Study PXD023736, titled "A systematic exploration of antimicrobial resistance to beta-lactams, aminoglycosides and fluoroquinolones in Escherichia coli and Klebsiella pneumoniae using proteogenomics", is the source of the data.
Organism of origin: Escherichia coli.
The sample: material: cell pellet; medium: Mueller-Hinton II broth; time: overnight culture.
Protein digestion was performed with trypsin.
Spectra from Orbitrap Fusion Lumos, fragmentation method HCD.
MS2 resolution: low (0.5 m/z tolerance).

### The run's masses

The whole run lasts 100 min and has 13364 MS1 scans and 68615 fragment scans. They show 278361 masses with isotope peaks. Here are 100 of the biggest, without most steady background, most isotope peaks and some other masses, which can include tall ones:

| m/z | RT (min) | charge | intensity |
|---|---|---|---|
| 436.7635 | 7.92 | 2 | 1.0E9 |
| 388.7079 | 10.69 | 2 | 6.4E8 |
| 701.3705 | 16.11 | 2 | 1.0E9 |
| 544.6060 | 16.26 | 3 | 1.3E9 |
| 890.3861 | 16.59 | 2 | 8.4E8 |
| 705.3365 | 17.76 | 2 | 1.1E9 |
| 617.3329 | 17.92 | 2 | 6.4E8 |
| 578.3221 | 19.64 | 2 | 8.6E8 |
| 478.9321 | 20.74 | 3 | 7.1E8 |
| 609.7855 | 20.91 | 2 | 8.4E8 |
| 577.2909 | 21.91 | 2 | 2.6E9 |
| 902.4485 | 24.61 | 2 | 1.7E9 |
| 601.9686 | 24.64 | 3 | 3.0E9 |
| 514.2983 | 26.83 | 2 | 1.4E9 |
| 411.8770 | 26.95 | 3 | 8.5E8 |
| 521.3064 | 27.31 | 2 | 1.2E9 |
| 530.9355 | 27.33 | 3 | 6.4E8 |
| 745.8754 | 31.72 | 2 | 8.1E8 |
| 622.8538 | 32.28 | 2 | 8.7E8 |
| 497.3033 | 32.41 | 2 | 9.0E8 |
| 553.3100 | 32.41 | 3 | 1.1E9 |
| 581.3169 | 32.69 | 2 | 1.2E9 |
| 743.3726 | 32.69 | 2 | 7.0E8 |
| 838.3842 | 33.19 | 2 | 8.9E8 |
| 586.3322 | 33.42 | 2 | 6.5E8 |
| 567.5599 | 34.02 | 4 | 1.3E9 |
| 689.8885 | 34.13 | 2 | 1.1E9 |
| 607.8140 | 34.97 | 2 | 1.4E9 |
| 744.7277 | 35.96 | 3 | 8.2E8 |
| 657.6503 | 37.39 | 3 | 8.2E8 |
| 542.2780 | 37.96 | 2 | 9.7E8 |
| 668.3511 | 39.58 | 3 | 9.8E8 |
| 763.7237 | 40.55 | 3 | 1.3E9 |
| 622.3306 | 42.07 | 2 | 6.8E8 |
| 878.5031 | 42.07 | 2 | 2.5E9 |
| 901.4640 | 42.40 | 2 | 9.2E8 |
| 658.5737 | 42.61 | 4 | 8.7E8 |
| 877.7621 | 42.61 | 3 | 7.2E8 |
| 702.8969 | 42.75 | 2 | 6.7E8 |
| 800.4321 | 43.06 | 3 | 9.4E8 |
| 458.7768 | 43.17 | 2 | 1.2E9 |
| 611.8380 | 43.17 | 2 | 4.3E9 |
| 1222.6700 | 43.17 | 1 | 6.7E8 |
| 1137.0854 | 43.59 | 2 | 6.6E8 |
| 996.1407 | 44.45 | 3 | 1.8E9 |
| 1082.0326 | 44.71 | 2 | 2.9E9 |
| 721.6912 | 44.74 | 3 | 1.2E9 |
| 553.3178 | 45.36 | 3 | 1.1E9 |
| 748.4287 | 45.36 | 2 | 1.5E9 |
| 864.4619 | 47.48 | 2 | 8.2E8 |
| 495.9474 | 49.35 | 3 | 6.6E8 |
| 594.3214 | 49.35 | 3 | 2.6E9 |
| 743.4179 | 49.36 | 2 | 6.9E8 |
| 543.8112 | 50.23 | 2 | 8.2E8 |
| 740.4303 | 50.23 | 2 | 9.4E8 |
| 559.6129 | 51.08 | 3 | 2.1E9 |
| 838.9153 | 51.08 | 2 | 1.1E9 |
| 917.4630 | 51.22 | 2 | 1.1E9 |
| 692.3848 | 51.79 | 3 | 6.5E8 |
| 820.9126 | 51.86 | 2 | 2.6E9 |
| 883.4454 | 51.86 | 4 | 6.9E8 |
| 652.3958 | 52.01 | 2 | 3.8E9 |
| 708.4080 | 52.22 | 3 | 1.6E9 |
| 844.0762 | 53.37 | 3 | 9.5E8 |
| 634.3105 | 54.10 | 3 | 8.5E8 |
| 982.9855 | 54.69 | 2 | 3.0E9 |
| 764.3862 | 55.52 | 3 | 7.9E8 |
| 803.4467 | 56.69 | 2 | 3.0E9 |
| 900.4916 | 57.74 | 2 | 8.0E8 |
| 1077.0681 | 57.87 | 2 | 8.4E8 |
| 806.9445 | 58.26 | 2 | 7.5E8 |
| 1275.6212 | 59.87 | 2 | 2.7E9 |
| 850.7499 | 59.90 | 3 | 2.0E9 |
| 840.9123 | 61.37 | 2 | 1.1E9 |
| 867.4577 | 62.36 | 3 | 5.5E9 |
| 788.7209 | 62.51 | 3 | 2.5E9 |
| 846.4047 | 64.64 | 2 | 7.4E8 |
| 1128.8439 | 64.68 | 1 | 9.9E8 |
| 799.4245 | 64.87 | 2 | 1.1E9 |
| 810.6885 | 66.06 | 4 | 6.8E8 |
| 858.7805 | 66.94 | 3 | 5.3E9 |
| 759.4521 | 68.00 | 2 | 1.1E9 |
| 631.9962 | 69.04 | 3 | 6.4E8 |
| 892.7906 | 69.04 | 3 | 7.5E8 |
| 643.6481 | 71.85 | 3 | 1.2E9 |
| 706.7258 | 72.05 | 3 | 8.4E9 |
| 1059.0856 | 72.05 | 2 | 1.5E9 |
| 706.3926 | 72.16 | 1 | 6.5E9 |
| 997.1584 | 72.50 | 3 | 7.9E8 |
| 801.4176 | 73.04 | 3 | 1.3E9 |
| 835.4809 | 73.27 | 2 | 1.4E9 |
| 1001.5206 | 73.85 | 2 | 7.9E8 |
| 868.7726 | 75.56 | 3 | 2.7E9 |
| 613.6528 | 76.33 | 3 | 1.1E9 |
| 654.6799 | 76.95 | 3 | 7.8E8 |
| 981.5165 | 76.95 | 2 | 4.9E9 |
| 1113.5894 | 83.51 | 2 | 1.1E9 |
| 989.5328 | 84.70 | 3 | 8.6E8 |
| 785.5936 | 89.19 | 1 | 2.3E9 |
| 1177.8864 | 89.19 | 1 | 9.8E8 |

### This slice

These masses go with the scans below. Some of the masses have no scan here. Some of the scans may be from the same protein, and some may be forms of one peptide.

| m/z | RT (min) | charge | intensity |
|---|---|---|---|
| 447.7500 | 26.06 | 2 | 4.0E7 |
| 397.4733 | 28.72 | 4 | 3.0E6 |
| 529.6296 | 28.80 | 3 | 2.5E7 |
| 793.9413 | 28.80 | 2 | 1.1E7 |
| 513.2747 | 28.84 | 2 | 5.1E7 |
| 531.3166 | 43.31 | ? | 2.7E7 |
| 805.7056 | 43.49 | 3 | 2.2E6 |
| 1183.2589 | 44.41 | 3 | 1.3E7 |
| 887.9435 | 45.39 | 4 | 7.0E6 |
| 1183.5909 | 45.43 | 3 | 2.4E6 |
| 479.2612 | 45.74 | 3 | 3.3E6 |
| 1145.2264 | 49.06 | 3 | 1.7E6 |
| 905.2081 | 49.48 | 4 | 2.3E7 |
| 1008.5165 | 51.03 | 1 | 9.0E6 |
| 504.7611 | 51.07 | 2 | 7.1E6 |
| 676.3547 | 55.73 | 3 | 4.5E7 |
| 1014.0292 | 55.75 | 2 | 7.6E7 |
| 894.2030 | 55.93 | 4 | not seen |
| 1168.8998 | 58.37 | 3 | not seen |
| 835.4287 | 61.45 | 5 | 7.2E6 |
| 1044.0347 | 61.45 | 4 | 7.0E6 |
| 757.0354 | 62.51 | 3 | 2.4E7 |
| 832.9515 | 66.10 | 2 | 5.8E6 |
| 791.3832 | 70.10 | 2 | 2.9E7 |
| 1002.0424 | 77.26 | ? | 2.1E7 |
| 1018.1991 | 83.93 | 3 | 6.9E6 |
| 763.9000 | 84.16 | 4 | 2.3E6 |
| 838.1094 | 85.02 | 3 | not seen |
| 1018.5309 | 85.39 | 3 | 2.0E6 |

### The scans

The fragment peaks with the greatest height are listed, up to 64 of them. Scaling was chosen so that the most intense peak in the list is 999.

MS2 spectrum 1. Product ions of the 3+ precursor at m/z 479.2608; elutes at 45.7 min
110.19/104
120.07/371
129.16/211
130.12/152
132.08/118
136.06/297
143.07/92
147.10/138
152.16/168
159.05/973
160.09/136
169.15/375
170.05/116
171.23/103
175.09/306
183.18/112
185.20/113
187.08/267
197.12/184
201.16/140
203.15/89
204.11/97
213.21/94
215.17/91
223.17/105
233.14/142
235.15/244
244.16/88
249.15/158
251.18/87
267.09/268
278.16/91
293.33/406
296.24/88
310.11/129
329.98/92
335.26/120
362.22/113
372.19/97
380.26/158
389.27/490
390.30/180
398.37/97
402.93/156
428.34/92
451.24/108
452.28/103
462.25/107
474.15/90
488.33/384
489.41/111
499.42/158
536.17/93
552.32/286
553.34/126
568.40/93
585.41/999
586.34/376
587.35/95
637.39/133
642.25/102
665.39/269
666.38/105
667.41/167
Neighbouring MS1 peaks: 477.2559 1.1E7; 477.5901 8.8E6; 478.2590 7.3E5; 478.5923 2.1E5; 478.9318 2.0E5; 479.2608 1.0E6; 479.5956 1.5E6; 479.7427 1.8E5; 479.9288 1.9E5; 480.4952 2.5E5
Assignment: EHIDGLWPVLTR
Confidence: almost certain
Source protein: Periplasmic trehalase (treA, P13482)
Explained peaks:
110.19	immonium H
159.05	immonium W
175.09	y1
249.15	b2-H2O
267.09	b2
293.33	y5++
362.22	b3-H2O
380.26	b3
389.27	y3
390.30	y3 isotope
488.33	y4
489.41	y4 isotope
552.32	b5
553.34	b5 isotope
568.40	y5-NH3
585.41	y5
586.34	y5 isotope
665.39	b6
666.38	b6 isotope

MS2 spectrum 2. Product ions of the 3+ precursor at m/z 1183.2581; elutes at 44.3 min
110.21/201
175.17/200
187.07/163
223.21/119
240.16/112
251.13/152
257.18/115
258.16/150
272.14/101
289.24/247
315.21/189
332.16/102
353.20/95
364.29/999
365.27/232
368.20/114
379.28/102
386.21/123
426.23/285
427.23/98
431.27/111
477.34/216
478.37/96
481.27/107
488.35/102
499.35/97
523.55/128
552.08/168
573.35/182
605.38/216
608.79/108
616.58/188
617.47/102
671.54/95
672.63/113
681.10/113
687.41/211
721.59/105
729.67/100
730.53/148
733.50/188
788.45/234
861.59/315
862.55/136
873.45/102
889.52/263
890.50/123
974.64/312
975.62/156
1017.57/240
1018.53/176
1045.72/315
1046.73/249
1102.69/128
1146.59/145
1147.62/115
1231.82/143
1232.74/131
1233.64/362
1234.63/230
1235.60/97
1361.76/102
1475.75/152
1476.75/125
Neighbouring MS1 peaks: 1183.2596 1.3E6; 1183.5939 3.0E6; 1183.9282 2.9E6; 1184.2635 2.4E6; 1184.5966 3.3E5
Assignment: ILHIQQQLAGEQVALSDEVNQSEQTTNFHNR
Confidence: almost certain
Source protein: a variant or close relative of Glutaminase 1 (glsA1, Q8XD23)
Explained peaks:
110.21	immonium H
175.17	y1
289.24	y2
364.29	b3
365.27	b3 isotope
426.23	y3
427.23	y3 isotope
431.27	b7++
477.34	b4
523.55	b9++
552.08	b10++
573.35	y4
605.38	b5
616.58	b11++
687.41	y5
733.50	b6
788.45	y6
861.59	b7
862.55	b7 isotope
889.52	y7
890.50	y7 isotope
974.64	b8
975.62	b8 isotope
1017.57	y8
1018.53	y8 isotope
1045.72	b9 or y18++
1102.69	b10
1146.59	y9
1147.62	y9 isotope
1231.82	b11
1232.74	b11 isotope
1233.64	y10
1234.63	y10 isotope
1361.76	y11
1475.75	y12
1476.75	y12 isotope

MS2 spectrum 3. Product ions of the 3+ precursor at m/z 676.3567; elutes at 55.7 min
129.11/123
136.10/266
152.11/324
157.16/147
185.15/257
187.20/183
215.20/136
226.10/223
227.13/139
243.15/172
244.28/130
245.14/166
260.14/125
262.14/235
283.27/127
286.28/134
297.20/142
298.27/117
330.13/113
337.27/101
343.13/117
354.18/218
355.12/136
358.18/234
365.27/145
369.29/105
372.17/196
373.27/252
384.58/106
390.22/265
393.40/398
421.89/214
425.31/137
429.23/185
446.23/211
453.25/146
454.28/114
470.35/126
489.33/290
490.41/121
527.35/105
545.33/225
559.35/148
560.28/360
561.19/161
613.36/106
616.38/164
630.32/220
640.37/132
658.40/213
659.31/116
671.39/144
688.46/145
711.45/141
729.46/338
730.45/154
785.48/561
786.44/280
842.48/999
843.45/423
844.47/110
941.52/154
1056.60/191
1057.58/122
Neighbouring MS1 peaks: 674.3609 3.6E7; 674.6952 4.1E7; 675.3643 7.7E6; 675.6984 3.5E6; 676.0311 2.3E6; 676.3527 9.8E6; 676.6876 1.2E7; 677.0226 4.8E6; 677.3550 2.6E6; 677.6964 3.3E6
Assignment: VC(+57.02)TLALALEDVGPQAVQDK
Confidence: almost certain
Source protein: Glutaminase 1 (glsA1, Q8XD23)
Explained peaks:
129.11	y1-H2O
245.14	y2-NH3 or y4++
260.14	b2
262.14	y2
390.22	y3
393.40	y7++
421.89	y8++ or b8++
489.33	y4
490.41	y4 isotope
527.35	b5-H2O
545.33	b5
560.28	y5
561.19	y5 isotope
640.37	b6-H2O
658.40	b6
659.31	b6 isotope
671.39	y6-NH3
688.46	y6
711.45	b7-H2O
729.46	b7
730.45	b7 isotope
785.48	y7
786.44	y7 isotope
842.48	y8 or b8
941.52	y9
1056.60	y10
1057.58	y10 isotope

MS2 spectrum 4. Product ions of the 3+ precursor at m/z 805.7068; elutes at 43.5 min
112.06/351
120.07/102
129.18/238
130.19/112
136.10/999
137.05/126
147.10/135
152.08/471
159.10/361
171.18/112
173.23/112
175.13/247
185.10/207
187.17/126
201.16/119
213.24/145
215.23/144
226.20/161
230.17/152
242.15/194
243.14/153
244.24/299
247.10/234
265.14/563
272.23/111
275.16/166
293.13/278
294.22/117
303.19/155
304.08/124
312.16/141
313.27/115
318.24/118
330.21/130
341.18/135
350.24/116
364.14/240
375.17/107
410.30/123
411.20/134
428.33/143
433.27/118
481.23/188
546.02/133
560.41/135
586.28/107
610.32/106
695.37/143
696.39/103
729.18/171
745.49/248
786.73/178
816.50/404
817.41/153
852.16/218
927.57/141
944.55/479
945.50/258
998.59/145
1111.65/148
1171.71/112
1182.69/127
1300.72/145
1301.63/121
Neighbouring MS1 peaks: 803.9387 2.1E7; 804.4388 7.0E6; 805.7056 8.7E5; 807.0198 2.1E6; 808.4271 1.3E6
Assignment: EYAYWMDGVENLQAGQQEKR
Confidence: almost certain
Source protein: Periplasmic trehalase (treA, P13482)
Explained peaks:
136.10	immonium Y
152.08	y2++
159.10	immonium W
175.13	y1
265.14	a2
275.16	b2-H2O
293.13	b2
303.19	y2
364.14	b3
560.41	y4
586.28	y10++
695.37	b5-H2O
729.18	y13++
745.49	y6
786.73	y14++
816.50	y7
817.41	y7 isotope
852.16	y15++
944.55	y8
945.50	y8 isotope
1171.71	y10
1300.72	y11
1301.63	y11 isotope

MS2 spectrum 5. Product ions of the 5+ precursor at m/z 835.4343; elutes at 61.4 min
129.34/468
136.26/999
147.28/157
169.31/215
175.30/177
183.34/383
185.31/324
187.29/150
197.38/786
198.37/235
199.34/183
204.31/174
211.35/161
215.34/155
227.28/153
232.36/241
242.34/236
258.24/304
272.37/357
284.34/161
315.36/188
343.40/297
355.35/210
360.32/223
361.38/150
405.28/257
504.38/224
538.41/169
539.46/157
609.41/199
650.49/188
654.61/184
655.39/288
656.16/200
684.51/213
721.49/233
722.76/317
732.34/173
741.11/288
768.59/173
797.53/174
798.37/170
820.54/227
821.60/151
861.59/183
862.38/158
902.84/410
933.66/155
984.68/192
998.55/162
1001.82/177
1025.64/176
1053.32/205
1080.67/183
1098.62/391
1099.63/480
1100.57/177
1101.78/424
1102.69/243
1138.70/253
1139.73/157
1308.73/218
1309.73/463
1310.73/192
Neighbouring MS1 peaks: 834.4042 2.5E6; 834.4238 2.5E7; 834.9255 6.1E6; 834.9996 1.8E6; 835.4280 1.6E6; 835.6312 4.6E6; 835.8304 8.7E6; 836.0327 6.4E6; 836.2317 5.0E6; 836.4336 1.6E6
Assignment: KLTPEQAEQIKTLLQYSPSSTNSQPWHFIVASTEEGK
Confidence: highly likely
Source protein: Oxygen-insensitive NAD(P)H nitroreductase (nfsB, P38489)
Explained peaks:
136.26	immonium Y
147.28	y1
204.31	y2
242.34	b2
315.36	a3
343.40	b3
609.41	y11++
650.49	y6
684.51	b12++
721.49	y7
741.11	b13++
768.59	b7
797.53	b14++
820.54	y8
821.60	y8 isotope
861.59	b15++
933.66	y9
1025.64	b9
1053.32	y19++
1080.67	y10
1101.78	y20++
1138.70	b10
1139.73	b10 isotope

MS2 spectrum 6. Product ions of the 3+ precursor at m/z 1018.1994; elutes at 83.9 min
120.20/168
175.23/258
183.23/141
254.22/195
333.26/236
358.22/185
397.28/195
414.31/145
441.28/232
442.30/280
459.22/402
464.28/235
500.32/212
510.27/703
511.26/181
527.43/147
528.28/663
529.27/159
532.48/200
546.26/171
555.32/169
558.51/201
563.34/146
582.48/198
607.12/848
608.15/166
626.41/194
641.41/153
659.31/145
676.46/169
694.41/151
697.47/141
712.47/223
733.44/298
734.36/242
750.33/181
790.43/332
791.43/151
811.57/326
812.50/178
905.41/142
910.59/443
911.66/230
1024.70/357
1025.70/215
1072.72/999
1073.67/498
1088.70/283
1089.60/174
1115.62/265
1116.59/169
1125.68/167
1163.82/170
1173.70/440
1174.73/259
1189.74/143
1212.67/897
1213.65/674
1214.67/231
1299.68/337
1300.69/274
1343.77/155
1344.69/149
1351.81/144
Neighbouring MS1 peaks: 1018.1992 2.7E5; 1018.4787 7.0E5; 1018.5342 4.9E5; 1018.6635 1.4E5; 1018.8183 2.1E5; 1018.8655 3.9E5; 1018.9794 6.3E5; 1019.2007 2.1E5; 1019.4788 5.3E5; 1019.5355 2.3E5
Assignment: SGVGGGILAVVPGVMGIAAFSPPLDEEGNSVR
Confidence: highly likely
Source protein: Glutaminase 1 (glsA1, Q8XD23)
Explained peaks:
120.20	immonium F
175.23	y1
358.22	b5
397.28	b6-H2O
500.32	a7
528.28	b7
529.27	b7 isotope
532.48	y5
558.51	y10++
607.12	y11++
641.41	b8
676.46	b16++
694.41	b9-H2O
712.47	b9
790.43	y7
791.43	y7 isotope
811.57	b10
812.50	b10 isotope
905.41	y8
910.59	b11
911.66	b11 isotope
1115.62	y10
1116.59	y10 isotope
1163.82	b14
1212.67	y11
1213.65	y11 isotope
1299.68	y12
1300.69	y12 isotope
1351.81	b16

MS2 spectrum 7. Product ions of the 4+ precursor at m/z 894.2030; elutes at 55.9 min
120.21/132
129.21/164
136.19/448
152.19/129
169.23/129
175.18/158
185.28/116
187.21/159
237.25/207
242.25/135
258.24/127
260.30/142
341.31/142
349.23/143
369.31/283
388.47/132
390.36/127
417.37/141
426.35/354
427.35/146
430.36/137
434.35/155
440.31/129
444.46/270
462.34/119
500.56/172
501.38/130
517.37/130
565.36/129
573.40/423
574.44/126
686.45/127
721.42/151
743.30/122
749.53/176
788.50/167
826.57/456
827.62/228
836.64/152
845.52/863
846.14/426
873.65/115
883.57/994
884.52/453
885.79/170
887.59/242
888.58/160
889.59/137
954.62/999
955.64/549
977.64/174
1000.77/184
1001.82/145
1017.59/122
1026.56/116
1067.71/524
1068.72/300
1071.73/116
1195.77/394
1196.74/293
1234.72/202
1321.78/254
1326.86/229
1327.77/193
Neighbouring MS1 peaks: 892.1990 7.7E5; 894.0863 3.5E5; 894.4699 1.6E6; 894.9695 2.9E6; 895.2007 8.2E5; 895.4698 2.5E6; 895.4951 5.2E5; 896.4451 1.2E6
Assignment: (+26.02)-ILHIQQQLAGEQVALSDEVNQSEQTTNFHNR
Confidence: less likely
Source protein: a variant or close relative of Glutaminase 1 (glsA1, Q8XD23), if the peptide is right
Explained peaks:
120.21	immonium F
175.18	y1
390.36	b3
426.35	y3
444.46	b7++
573.40	y4
574.44	y4 isotope
743.30	b13++
788.50	y6
887.59	b7
888.58	b7 isotope
1000.77	b8 or b18++
1017.59	y8
1071.73	b9

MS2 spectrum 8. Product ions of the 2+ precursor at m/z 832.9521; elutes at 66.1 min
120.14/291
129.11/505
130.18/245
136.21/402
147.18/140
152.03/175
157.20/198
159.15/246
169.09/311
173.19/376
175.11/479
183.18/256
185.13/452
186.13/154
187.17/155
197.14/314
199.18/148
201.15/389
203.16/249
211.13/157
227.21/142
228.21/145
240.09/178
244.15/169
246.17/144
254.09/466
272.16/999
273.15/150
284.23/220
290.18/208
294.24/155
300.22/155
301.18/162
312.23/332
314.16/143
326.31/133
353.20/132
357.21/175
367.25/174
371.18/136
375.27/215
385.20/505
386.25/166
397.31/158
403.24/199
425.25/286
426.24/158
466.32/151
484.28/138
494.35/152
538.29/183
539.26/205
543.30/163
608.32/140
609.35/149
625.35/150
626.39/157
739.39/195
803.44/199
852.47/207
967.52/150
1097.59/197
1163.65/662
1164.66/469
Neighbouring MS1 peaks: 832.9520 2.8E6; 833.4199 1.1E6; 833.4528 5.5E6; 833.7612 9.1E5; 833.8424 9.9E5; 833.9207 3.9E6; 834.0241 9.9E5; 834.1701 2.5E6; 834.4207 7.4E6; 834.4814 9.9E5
Assignment: TTSIVPVDLNSLMFK
Confidence: almost certain
Source protein: Periplasmic trehalase (treA, P13482)
Explained peaks:
120.14	immonium F
129.11	y1-H2O
147.18	y1
175.11	a2
185.13	b2-H2O
203.16	b2
272.16	b3-H2O
290.18	b3
294.24	y2
375.27	a4
385.20	b4-H2O
386.25	b4-H2O isotope
403.24	b4
425.25	y3
484.28	b5-H2O
538.29	y4
608.32	y5-NH3
625.35	y5
739.39	y6
852.47	y7
967.52	y8
1163.65	y10
1164.66	y10 isotope

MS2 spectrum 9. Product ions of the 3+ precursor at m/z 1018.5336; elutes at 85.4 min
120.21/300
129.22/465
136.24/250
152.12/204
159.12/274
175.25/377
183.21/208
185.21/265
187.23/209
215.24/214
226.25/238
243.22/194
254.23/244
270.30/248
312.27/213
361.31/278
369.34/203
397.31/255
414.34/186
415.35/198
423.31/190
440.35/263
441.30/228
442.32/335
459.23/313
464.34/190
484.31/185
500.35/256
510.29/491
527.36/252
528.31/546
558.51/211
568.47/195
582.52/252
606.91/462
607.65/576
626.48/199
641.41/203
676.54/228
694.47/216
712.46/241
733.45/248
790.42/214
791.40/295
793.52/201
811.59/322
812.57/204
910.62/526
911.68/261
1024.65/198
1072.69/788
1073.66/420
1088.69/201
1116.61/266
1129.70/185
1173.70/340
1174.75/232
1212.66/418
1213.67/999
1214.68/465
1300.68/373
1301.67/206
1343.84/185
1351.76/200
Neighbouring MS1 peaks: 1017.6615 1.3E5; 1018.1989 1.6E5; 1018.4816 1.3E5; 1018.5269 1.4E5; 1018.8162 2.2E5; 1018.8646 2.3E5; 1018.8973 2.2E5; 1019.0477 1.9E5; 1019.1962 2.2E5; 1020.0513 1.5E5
Assignment: SGVGGGILAVVPGVMGIAAFSPPLDEEGNSVR via the M+1 peak
Confidence: about even
Other contenders: SGVGGGILAVVPGVMGIAAFSPPLDEEGN(+0.98)SVR (less likely)
The extra dalton could be deamidation or an isotope peak.
Source protein: Glutaminase 1 (glsA1, Q8XD23), if the peptide is right
Explained peaks (best match):
120.21	immonium F
175.25	y1
226.25	b3-H2O
361.31	y3
415.35	b6
500.35	a7
528.31	b7
558.51	y10++
582.52	b14++
606.91	y11++
641.41	b8
676.54	b16++
694.47	b9-H2O
712.46	b9
790.42	y7
793.52	b10-H2O
811.59	b10
812.57	b10 isotope
910.62	b11
911.68	b11 isotope
1212.66	y11
1351.76	b16

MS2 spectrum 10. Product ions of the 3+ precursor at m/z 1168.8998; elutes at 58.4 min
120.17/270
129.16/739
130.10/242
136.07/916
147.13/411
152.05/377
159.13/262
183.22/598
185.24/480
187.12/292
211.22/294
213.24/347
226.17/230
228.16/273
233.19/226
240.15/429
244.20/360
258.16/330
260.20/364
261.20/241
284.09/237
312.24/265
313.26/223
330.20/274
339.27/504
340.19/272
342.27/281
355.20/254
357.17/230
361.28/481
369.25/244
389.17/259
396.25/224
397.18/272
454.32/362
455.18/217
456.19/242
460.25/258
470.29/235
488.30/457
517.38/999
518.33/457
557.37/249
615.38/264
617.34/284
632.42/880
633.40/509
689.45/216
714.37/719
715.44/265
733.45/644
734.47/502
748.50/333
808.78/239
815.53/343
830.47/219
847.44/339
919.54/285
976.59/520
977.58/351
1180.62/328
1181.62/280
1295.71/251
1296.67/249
Assignment: LVEKYDVSTTGTGGGGGEYPLQDGFGWTN(+0.98)GVTLK
Confidence: almost certain
Source protein: Periplasmic trehalase (treA, P13482)
Explained peaks:
120.17	immonium F
129.16	y1-H2O
136.07	immonium Y
147.13	y1
159.13	immonium W
185.24	a2
213.24	b2
260.20	y2
342.27	b3
361.28	y3
460.25	y4
470.29	b4
517.38	y5
518.33	y5 isotope
615.38	b5-H2O or y6-NH3
632.42	y6
733.45	y7
748.50	b6
830.47	b7-NH3
847.44	b7
919.54	y8
976.59	y9
977.58	y9 isotope
1180.62	y11
1181.62	y11 isotope
1295.71	y12
1296.67	y12 isotope

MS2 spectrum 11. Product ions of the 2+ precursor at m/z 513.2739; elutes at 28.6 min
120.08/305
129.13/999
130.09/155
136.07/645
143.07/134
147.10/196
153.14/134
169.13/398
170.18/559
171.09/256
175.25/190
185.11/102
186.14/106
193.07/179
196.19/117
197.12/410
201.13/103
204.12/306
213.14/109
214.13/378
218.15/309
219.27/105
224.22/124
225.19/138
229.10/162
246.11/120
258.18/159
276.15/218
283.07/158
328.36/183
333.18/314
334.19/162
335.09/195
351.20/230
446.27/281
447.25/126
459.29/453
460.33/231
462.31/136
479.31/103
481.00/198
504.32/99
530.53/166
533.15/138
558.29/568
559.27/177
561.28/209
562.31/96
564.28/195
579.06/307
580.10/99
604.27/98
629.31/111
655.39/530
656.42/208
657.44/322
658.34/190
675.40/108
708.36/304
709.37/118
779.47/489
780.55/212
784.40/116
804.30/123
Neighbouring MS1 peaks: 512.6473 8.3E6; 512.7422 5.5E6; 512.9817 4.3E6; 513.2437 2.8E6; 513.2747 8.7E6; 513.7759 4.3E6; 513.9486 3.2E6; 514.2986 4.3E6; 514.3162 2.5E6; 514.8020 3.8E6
Assignment: QLGYNVFKG
Confidence: almost certain
Source protein: Glutaminase 1 (glsA1, Q8XD23)
Explained peaks:
120.08	immonium F
136.07	immonium Y
186.14	y2-H2O
204.12	y2
214.13	a2
224.22	b2-H2O
225.19	b2-NH3
333.18	y3-H2O
351.20	y3
462.31	b4
504.32	p-H2O++
558.29	b5-H2O
564.28	y5
675.40	b6
784.40	y7

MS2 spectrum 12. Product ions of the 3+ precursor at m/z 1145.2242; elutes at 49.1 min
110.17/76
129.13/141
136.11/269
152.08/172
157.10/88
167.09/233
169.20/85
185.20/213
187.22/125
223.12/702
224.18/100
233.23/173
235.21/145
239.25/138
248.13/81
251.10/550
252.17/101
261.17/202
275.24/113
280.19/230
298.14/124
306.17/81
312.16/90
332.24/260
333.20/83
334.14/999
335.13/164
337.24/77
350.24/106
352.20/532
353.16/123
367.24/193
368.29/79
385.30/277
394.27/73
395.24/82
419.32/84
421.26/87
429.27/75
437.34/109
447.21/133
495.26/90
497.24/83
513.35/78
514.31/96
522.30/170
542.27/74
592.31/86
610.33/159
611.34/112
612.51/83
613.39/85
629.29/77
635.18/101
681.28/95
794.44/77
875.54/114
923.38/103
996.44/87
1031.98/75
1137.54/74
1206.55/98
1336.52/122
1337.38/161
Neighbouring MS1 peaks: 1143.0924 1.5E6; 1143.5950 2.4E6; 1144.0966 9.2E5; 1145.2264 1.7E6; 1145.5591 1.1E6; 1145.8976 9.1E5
Assignment: SYTLPSLPYAYDALEPHFDKQ(+0.98)TMEIHHTK
Confidence: more likely than not
Other contenders: SYTLPSLPYAYDALEPHFDKQTMEIHHTK via the M+1 peak (less likely)
The extra dalton could be deamidation or an isotope peak.
Source protein: Superoxide dismutase [Mn] (sodA, P66828), if the peptide is right
Explained peaks (best match):
110.17	immonium H
129.13	y1-H2O
136.11	immonium Y
223.12	a2
233.23	b2-H2O or b4++
248.13	y2
251.10	b2
334.14	b3-H2O
352.20	b3
353.16	b3 isotope
367.24	y3-H2O
385.30	y3
447.21	b4-H2O
522.30	y4
635.18	y5
875.54	y14++
996.44	y8
1031.98	y17++
1206.55	y20++
1336.52	y22++

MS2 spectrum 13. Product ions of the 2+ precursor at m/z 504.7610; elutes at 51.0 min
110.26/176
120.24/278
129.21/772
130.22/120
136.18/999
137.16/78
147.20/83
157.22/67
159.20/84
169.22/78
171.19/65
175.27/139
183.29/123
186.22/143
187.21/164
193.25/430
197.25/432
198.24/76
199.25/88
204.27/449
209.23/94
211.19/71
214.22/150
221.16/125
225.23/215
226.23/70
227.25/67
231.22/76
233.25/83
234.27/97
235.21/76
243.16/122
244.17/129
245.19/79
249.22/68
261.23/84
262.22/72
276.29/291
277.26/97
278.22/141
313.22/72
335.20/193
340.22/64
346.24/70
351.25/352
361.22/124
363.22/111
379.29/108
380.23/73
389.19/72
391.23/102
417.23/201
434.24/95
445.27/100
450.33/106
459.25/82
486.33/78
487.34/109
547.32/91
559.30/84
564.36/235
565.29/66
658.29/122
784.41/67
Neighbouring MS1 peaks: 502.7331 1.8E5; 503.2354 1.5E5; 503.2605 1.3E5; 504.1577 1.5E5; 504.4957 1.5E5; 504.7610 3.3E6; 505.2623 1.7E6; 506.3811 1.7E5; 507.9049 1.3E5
Compared with scan 11, the neutral mass is about 17.03 Da lighter. Recurring here: that scan's y2, y3, y5 and y7. Shifted by that mass: scan 11's b4 to 445.27, b6 to 658.29.
Assignment: (-17.03)-QLGYNVFKG
Confidence: almost certain
Source protein: Glutaminase 1 (glsA1, Q8XD23)
Explained peaks:
120.24	immonium F
136.18	immonium Y
186.22	y2-H2O
187.21	y2-NH3
197.25	a2
204.27	y2
225.23	b2
351.25	y3
445.27	b4
450.33	y4
547.32	y5-NH3
559.30	b5
564.36	y5
565.29	y5 isotope
658.29	b6
784.41	y7

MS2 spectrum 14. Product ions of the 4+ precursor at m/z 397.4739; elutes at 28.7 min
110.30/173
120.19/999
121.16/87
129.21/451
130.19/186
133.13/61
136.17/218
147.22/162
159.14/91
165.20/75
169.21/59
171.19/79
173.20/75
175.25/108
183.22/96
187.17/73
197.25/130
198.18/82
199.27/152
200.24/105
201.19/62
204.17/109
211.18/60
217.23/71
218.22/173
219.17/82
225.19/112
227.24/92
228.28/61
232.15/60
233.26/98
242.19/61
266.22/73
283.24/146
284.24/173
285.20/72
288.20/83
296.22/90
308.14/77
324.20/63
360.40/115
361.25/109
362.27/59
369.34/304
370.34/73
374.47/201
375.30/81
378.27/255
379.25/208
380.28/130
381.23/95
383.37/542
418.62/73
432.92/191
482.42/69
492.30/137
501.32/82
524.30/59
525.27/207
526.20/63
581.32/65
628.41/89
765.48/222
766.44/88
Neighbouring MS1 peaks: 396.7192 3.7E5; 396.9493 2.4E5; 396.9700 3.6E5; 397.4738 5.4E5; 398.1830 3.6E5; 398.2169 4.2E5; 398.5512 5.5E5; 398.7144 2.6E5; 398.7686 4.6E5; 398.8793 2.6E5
Assignment: KILDASHVVVFC(+57.02)AK
Confidence: almost certain
Source protein: a variant or close relative of Oxygen-insensitive NAD(P)H nitroreductase (nfsB, P38489)
Explained peaks:
120.19	immonium F
129.21	y1-H2O
147.22	y1
218.22	y2
225.19	b2-NH3
242.19	b2
374.47	b7-H2O++
378.27	y3
383.37	b7++
432.92	b8++
482.42	b9++
525.27	y4
526.20	y4 isotope
628.41	b6
765.48	b7
766.44	b7 isotope

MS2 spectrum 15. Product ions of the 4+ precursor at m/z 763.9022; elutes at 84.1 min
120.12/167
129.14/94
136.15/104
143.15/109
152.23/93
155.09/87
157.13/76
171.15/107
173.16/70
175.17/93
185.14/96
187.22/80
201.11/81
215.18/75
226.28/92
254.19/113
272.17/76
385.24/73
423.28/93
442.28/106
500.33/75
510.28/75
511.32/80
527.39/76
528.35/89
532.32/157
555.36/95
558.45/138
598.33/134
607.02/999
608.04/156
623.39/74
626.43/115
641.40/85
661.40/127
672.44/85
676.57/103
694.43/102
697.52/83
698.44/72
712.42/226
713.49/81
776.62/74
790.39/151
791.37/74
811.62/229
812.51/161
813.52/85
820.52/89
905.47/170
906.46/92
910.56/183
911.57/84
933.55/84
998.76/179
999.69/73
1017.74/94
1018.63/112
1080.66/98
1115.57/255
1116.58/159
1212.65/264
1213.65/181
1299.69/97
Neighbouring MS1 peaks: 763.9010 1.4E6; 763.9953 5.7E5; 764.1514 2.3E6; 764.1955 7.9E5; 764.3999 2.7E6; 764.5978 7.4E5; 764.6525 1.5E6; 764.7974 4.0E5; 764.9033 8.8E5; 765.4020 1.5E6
The same neutral mass as scan 6, in a different charge state and at about the same time. Shared peaks include scan 6's y5, y7, y8, y10, y10++, y11, y11++ and y12.
Assignment: SGVGGGILAVVPGVMGIAAFSPPLDEEGNSVR
Confidence: highly likely
Source protein: Glutaminase 1 (glsA1, Q8XD23)
Explained peaks:
120.12	immonium F
157.13	y1-H2O
175.17	y1
500.33	a7
510.28	b7-H2O
511.32	b7-NH3
528.35	b7
532.32	y5
558.45	y10++
607.02	y11++
623.39	b8-H2O
641.40	b8
661.40	y6
676.57	b16++
694.43	b9-H2O
712.42	b9
713.49	b9 isotope
790.39	y7
791.37	y7 isotope
811.62	b10
905.47	y8
906.46	y8 isotope
910.56	b11
911.57	b11 isotope
1115.57	y10
1116.58	y10 isotope
1212.65	y11
1213.65	y11 isotope
1299.69	y12

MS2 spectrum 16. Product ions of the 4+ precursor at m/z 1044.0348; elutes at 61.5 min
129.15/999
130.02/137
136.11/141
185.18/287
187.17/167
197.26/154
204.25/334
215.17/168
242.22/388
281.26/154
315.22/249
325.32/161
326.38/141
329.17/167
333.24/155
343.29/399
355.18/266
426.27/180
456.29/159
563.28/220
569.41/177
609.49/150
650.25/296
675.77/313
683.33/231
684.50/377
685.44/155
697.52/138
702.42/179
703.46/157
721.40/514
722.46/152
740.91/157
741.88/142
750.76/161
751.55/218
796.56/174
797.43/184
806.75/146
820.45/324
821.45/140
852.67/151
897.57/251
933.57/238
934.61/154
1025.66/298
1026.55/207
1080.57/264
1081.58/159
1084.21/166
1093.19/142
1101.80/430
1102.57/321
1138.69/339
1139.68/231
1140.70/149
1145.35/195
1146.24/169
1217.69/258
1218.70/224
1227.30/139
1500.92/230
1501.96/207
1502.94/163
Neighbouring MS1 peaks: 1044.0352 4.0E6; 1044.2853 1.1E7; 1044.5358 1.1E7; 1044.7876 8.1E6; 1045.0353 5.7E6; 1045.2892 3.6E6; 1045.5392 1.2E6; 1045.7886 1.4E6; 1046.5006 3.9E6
The same neutral mass as scan 5, at another charge and at about the same time. Shared peaks include that scan's y2, y6, y7, y8, y9, y10, y11++ and y20++.
Assignment: KLTPEQAEQIKTLLQYSPSSTNSQPWHFIVASTEEGK
Confidence: almost certain
Source protein: Oxygen-insensitive NAD(P)H nitroreductase (nfsB, P38489)
Explained peaks:
129.15	y1-H2O
136.11	immonium Y
187.17	y2-NH3
204.25	y2
242.22	b2
315.22	y3-H2O or a3
325.32	b3-H2O
333.24	y3
343.29	b3
563.28	y5
569.41	b5
609.49	y11++
650.25	y6
684.50	b12++
697.52	b6
702.42	y12++ or y19+++
721.40	y7
722.46	y7 isotope
740.91	b13++
820.45	y8
821.45	y8 isotope
897.57	b8
933.57	y9
934.61	y9 isotope
1025.66	b9
1026.55	b9 isotope
1080.57	y10
1081.58	y10 isotope
1101.80	y20++
1138.69	b10
1139.68	b10 isotope
1145.35	y21++
1217.69	y11
1218.70	y11 isotope
1500.92	y13
1501.96	y13 isotope

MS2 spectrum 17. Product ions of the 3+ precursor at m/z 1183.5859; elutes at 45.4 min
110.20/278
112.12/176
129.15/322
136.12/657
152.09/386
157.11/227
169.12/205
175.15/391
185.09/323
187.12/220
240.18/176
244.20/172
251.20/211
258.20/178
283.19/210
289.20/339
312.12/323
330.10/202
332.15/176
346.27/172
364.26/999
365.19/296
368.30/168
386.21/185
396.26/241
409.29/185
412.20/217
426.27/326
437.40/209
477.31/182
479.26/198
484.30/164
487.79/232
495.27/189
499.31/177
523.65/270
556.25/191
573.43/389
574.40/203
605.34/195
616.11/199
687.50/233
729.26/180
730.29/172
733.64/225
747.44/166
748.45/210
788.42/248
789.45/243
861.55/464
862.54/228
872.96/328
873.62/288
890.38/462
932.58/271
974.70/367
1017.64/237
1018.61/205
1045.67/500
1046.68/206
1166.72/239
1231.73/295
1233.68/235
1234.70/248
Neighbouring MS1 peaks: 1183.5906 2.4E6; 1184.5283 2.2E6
Compared with scan 2, this peptide measures about 0.98 Da heavier. The peaks in common include scan 2's b7, b8, b9++, b11, y1, y2, y3 and y4.
Assignment: ILHIQQQLAGEQVALSDEVNQSEQTTN(+0.98)FHNR
Confidence: highly likely
Source protein: a variant or close relative of Glutaminase 1 (glsA1, Q8XD23)
Explained peaks:
110.20	immonium H
157.11	y1-H2O
175.15	y1
289.20	y2
346.27	b3-H2O
364.26	b3
365.19	b3 isotope
409.29	y3-NH3
426.27	y3
477.31	b4
487.79	b8++
523.65	b9++
573.43	y4
605.34	b5
788.42	y13++
789.45	y6
861.55	b7
862.54	b7 isotope
890.38	y7
974.70	b8
1017.64	a9
1045.67	b9
1046.68	b9 isotope
1231.73	b11
1234.70	y10

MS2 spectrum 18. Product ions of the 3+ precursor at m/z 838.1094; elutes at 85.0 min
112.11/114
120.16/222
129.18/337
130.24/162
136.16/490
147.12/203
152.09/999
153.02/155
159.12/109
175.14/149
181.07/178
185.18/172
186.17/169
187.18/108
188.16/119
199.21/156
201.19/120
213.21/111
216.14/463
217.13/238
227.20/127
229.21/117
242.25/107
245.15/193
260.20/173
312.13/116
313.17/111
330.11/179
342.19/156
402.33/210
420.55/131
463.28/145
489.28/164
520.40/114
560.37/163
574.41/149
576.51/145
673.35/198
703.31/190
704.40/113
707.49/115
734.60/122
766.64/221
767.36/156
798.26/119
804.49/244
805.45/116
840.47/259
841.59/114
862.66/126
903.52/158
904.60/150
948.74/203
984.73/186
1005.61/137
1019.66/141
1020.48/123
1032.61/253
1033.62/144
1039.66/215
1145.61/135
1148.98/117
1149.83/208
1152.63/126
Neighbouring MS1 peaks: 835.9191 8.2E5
Assignment: SQPPFFALMVELLAQHEGDAALK
Confidence: highly likely
Source protein: Periplasmic trehalase (treA, P13482)
Explained peaks:
120.16	immonium F
129.18	y1-H2O
147.12	y1
188.16	a2
216.14	b2
242.25	y2-H2O
260.20	y2
402.33	y4
520.40	y10++
574.41	y6
703.31	y7
840.47	y8
841.59	y8 isotope
1019.66	b9
1039.66	y10
1152.63	y11

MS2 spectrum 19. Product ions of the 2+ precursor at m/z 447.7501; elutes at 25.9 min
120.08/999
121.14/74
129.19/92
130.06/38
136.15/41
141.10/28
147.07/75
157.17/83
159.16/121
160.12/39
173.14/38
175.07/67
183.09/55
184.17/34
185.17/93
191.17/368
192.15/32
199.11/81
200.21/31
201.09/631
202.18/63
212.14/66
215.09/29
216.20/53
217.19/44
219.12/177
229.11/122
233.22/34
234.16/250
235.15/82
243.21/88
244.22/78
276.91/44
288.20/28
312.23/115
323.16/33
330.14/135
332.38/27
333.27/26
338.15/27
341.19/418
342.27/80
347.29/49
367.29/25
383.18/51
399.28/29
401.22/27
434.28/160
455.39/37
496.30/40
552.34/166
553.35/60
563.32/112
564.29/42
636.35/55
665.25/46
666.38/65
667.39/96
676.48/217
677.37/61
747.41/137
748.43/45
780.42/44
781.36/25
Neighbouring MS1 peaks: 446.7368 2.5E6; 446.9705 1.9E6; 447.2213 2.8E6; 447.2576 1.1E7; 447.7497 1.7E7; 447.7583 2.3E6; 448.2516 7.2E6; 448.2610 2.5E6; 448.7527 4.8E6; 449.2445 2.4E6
Assignment: FALESISK
Confidence: almost certain
Source protein: Glutaminase 1 (glsA1, Q8XD23)
Explained peaks:
129.19	y1-H2O
147.07	y1
191.17	a2
201.09	b2-H2O
216.20	y2-H2O
219.12	b2
234.16	y2
347.29	y3
434.28	y4
563.32	y5
564.29	y5 isotope
676.48	y6
677.37	y6 isotope
747.41	y7
748.43	b7

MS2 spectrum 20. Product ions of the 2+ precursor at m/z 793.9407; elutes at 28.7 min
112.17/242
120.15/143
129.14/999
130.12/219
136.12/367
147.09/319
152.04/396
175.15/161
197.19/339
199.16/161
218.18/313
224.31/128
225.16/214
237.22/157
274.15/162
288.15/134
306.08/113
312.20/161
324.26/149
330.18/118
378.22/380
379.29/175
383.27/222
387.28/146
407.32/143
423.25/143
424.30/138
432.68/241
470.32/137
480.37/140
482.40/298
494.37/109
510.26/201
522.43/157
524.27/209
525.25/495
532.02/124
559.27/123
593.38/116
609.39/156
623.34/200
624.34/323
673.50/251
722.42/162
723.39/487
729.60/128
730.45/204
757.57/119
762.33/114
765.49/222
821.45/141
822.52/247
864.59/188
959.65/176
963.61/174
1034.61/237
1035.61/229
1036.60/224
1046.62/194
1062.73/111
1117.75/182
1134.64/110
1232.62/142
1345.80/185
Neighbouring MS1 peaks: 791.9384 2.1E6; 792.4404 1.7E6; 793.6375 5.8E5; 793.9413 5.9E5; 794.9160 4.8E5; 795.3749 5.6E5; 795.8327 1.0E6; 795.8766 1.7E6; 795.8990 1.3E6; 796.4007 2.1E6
The same neutral mass as scan 14, in a different charge state and at about the same time. Shared peaks include that scan's b7, b7++, y1, y2, y3 and y4.
Assignment: KILDASHVVVFC(+57.02)AK
Confidence: almost certain
Source protein: a variant or close relative of Oxygen-insensitive NAD(P)H nitroreductase (nfsB, P38489)
Explained peaks:
120.15	immonium F
129.14	y1-H2O
147.09	y1
218.18	y2
225.16	b2-NH3
378.22	y3
383.27	b7++
470.32	b4
480.37	y8++
524.27	b5-NH3 or y9++
525.25	y4
532.02	b10++
559.27	y10++
624.34	y5
673.50	y12++
723.39	y6
765.49	b7
822.52	y7
864.59	b8
959.65	y8
963.61	b9
1046.62	y9
1062.73	b10
1117.75	y10
1232.62	y11
1345.80	y12

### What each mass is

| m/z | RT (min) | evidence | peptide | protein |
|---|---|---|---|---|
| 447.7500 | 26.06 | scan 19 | FALESISK | glsA1 |
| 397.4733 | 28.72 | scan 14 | KILDASHVVVFC(+57.02)AK | a variant or close relative of nfsB |
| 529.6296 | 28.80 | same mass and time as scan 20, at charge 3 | KILDASHVVVFC(+57.02)AK | a variant or close relative of nfsB |
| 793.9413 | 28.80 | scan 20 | KILDASHVVVFC(+57.02)AK | a variant or close relative of nfsB |
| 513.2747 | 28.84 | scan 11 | QLGYNVFKG | glsA1 |
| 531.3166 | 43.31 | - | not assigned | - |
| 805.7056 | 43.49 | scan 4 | EYAYWMDGVENLQAGQQEKR | treA |
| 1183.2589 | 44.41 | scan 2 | ILHIQQQLAGEQVALSDEVNQSEQTTNFHNR | a variant or close relative of glsA1 |
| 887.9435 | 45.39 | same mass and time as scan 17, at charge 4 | ILHIQQQLAGEQVALSDEVNQSEQTTN(+0.98)FHNR | a variant or close relative of glsA1 |
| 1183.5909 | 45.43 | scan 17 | ILHIQQQLAGEQVALSDEVNQSEQTTN(+0.98)FHNR | a variant or close relative of glsA1 |
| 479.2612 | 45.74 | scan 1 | EHIDGLWPVLTR | treA |
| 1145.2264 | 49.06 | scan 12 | SYTLPSLPYAYDALEPHFDKQ(+0.98)TMEIHHTK (uncertain) | sodA, if the peptide is right |
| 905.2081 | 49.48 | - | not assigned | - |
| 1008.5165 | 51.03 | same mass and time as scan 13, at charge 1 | (-17.03)-QLGYNVFKG | glsA1 |
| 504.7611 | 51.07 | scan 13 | (-17.03)-QLGYNVFKG | glsA1 |
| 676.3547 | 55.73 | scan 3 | VC(+57.02)TLALALEDVGPQAVQDK | glsA1 |
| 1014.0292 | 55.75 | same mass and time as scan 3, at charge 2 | VC(+57.02)TLALALEDVGPQAVQDK | glsA1 |
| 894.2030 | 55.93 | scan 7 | (+26.02)-ILHIQQQLAGEQVALSDEVNQSEQTTNFHNR (only a guess) | a variant or close relative of glsA1, if the peptide is right |
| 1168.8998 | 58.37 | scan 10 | LVEKYDVSTTGTGGGGGEYPLQDGFGWTN(+0.98)GVTLK | treA |
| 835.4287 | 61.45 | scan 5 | KLTPEQAEQIKTLLQYSPSSTNSQPWHFIVASTEEGK | nfsB |
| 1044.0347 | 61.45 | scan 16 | KLTPEQAEQIKTLLQYSPSSTNSQPWHFIVASTEEGK | nfsB |
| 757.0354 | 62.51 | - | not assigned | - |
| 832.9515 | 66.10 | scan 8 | TTSIVPVDLNSLMFK | treA |
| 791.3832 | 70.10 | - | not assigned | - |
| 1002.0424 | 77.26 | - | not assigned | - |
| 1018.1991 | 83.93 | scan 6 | SGVGGGILAVVPGVMGIAAFSPPLDEEGNSVR | glsA1 |
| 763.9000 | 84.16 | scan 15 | SGVGGGILAVVPGVMGIAAFSPPLDEEGNSVR | glsA1 |
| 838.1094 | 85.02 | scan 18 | SQPPFFALMVELLAQHEGDAALK | treA |
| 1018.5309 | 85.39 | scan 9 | SGVGGGILAVVPGVMGIAAFSPPLDEEGNSVR via the M+1 peak (only a guess) | glsA1, if the peptide is right |

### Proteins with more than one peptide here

- Scans 1, 4, 8, 10 and 18: 5 peptides of Periplasmic trehalase (treA, P13482). These scans cover residues 117-128, 206-228, 237-256, 329-343 and 494-527 of its 565 residues.
- Scans 2, 3, 6, 11, 13, 15, 17 and 19: 5 peptides of Glutaminase 1 (glsA1, Q8XD23) or of its close relatives. Scans 7 and 9 may belong here too.
- Scans 5, 14, 16 and 20: 2 peptides of Oxygen-insensitive NAD(P)H nitroreductase (nfsB, P38489) or of its close relatives.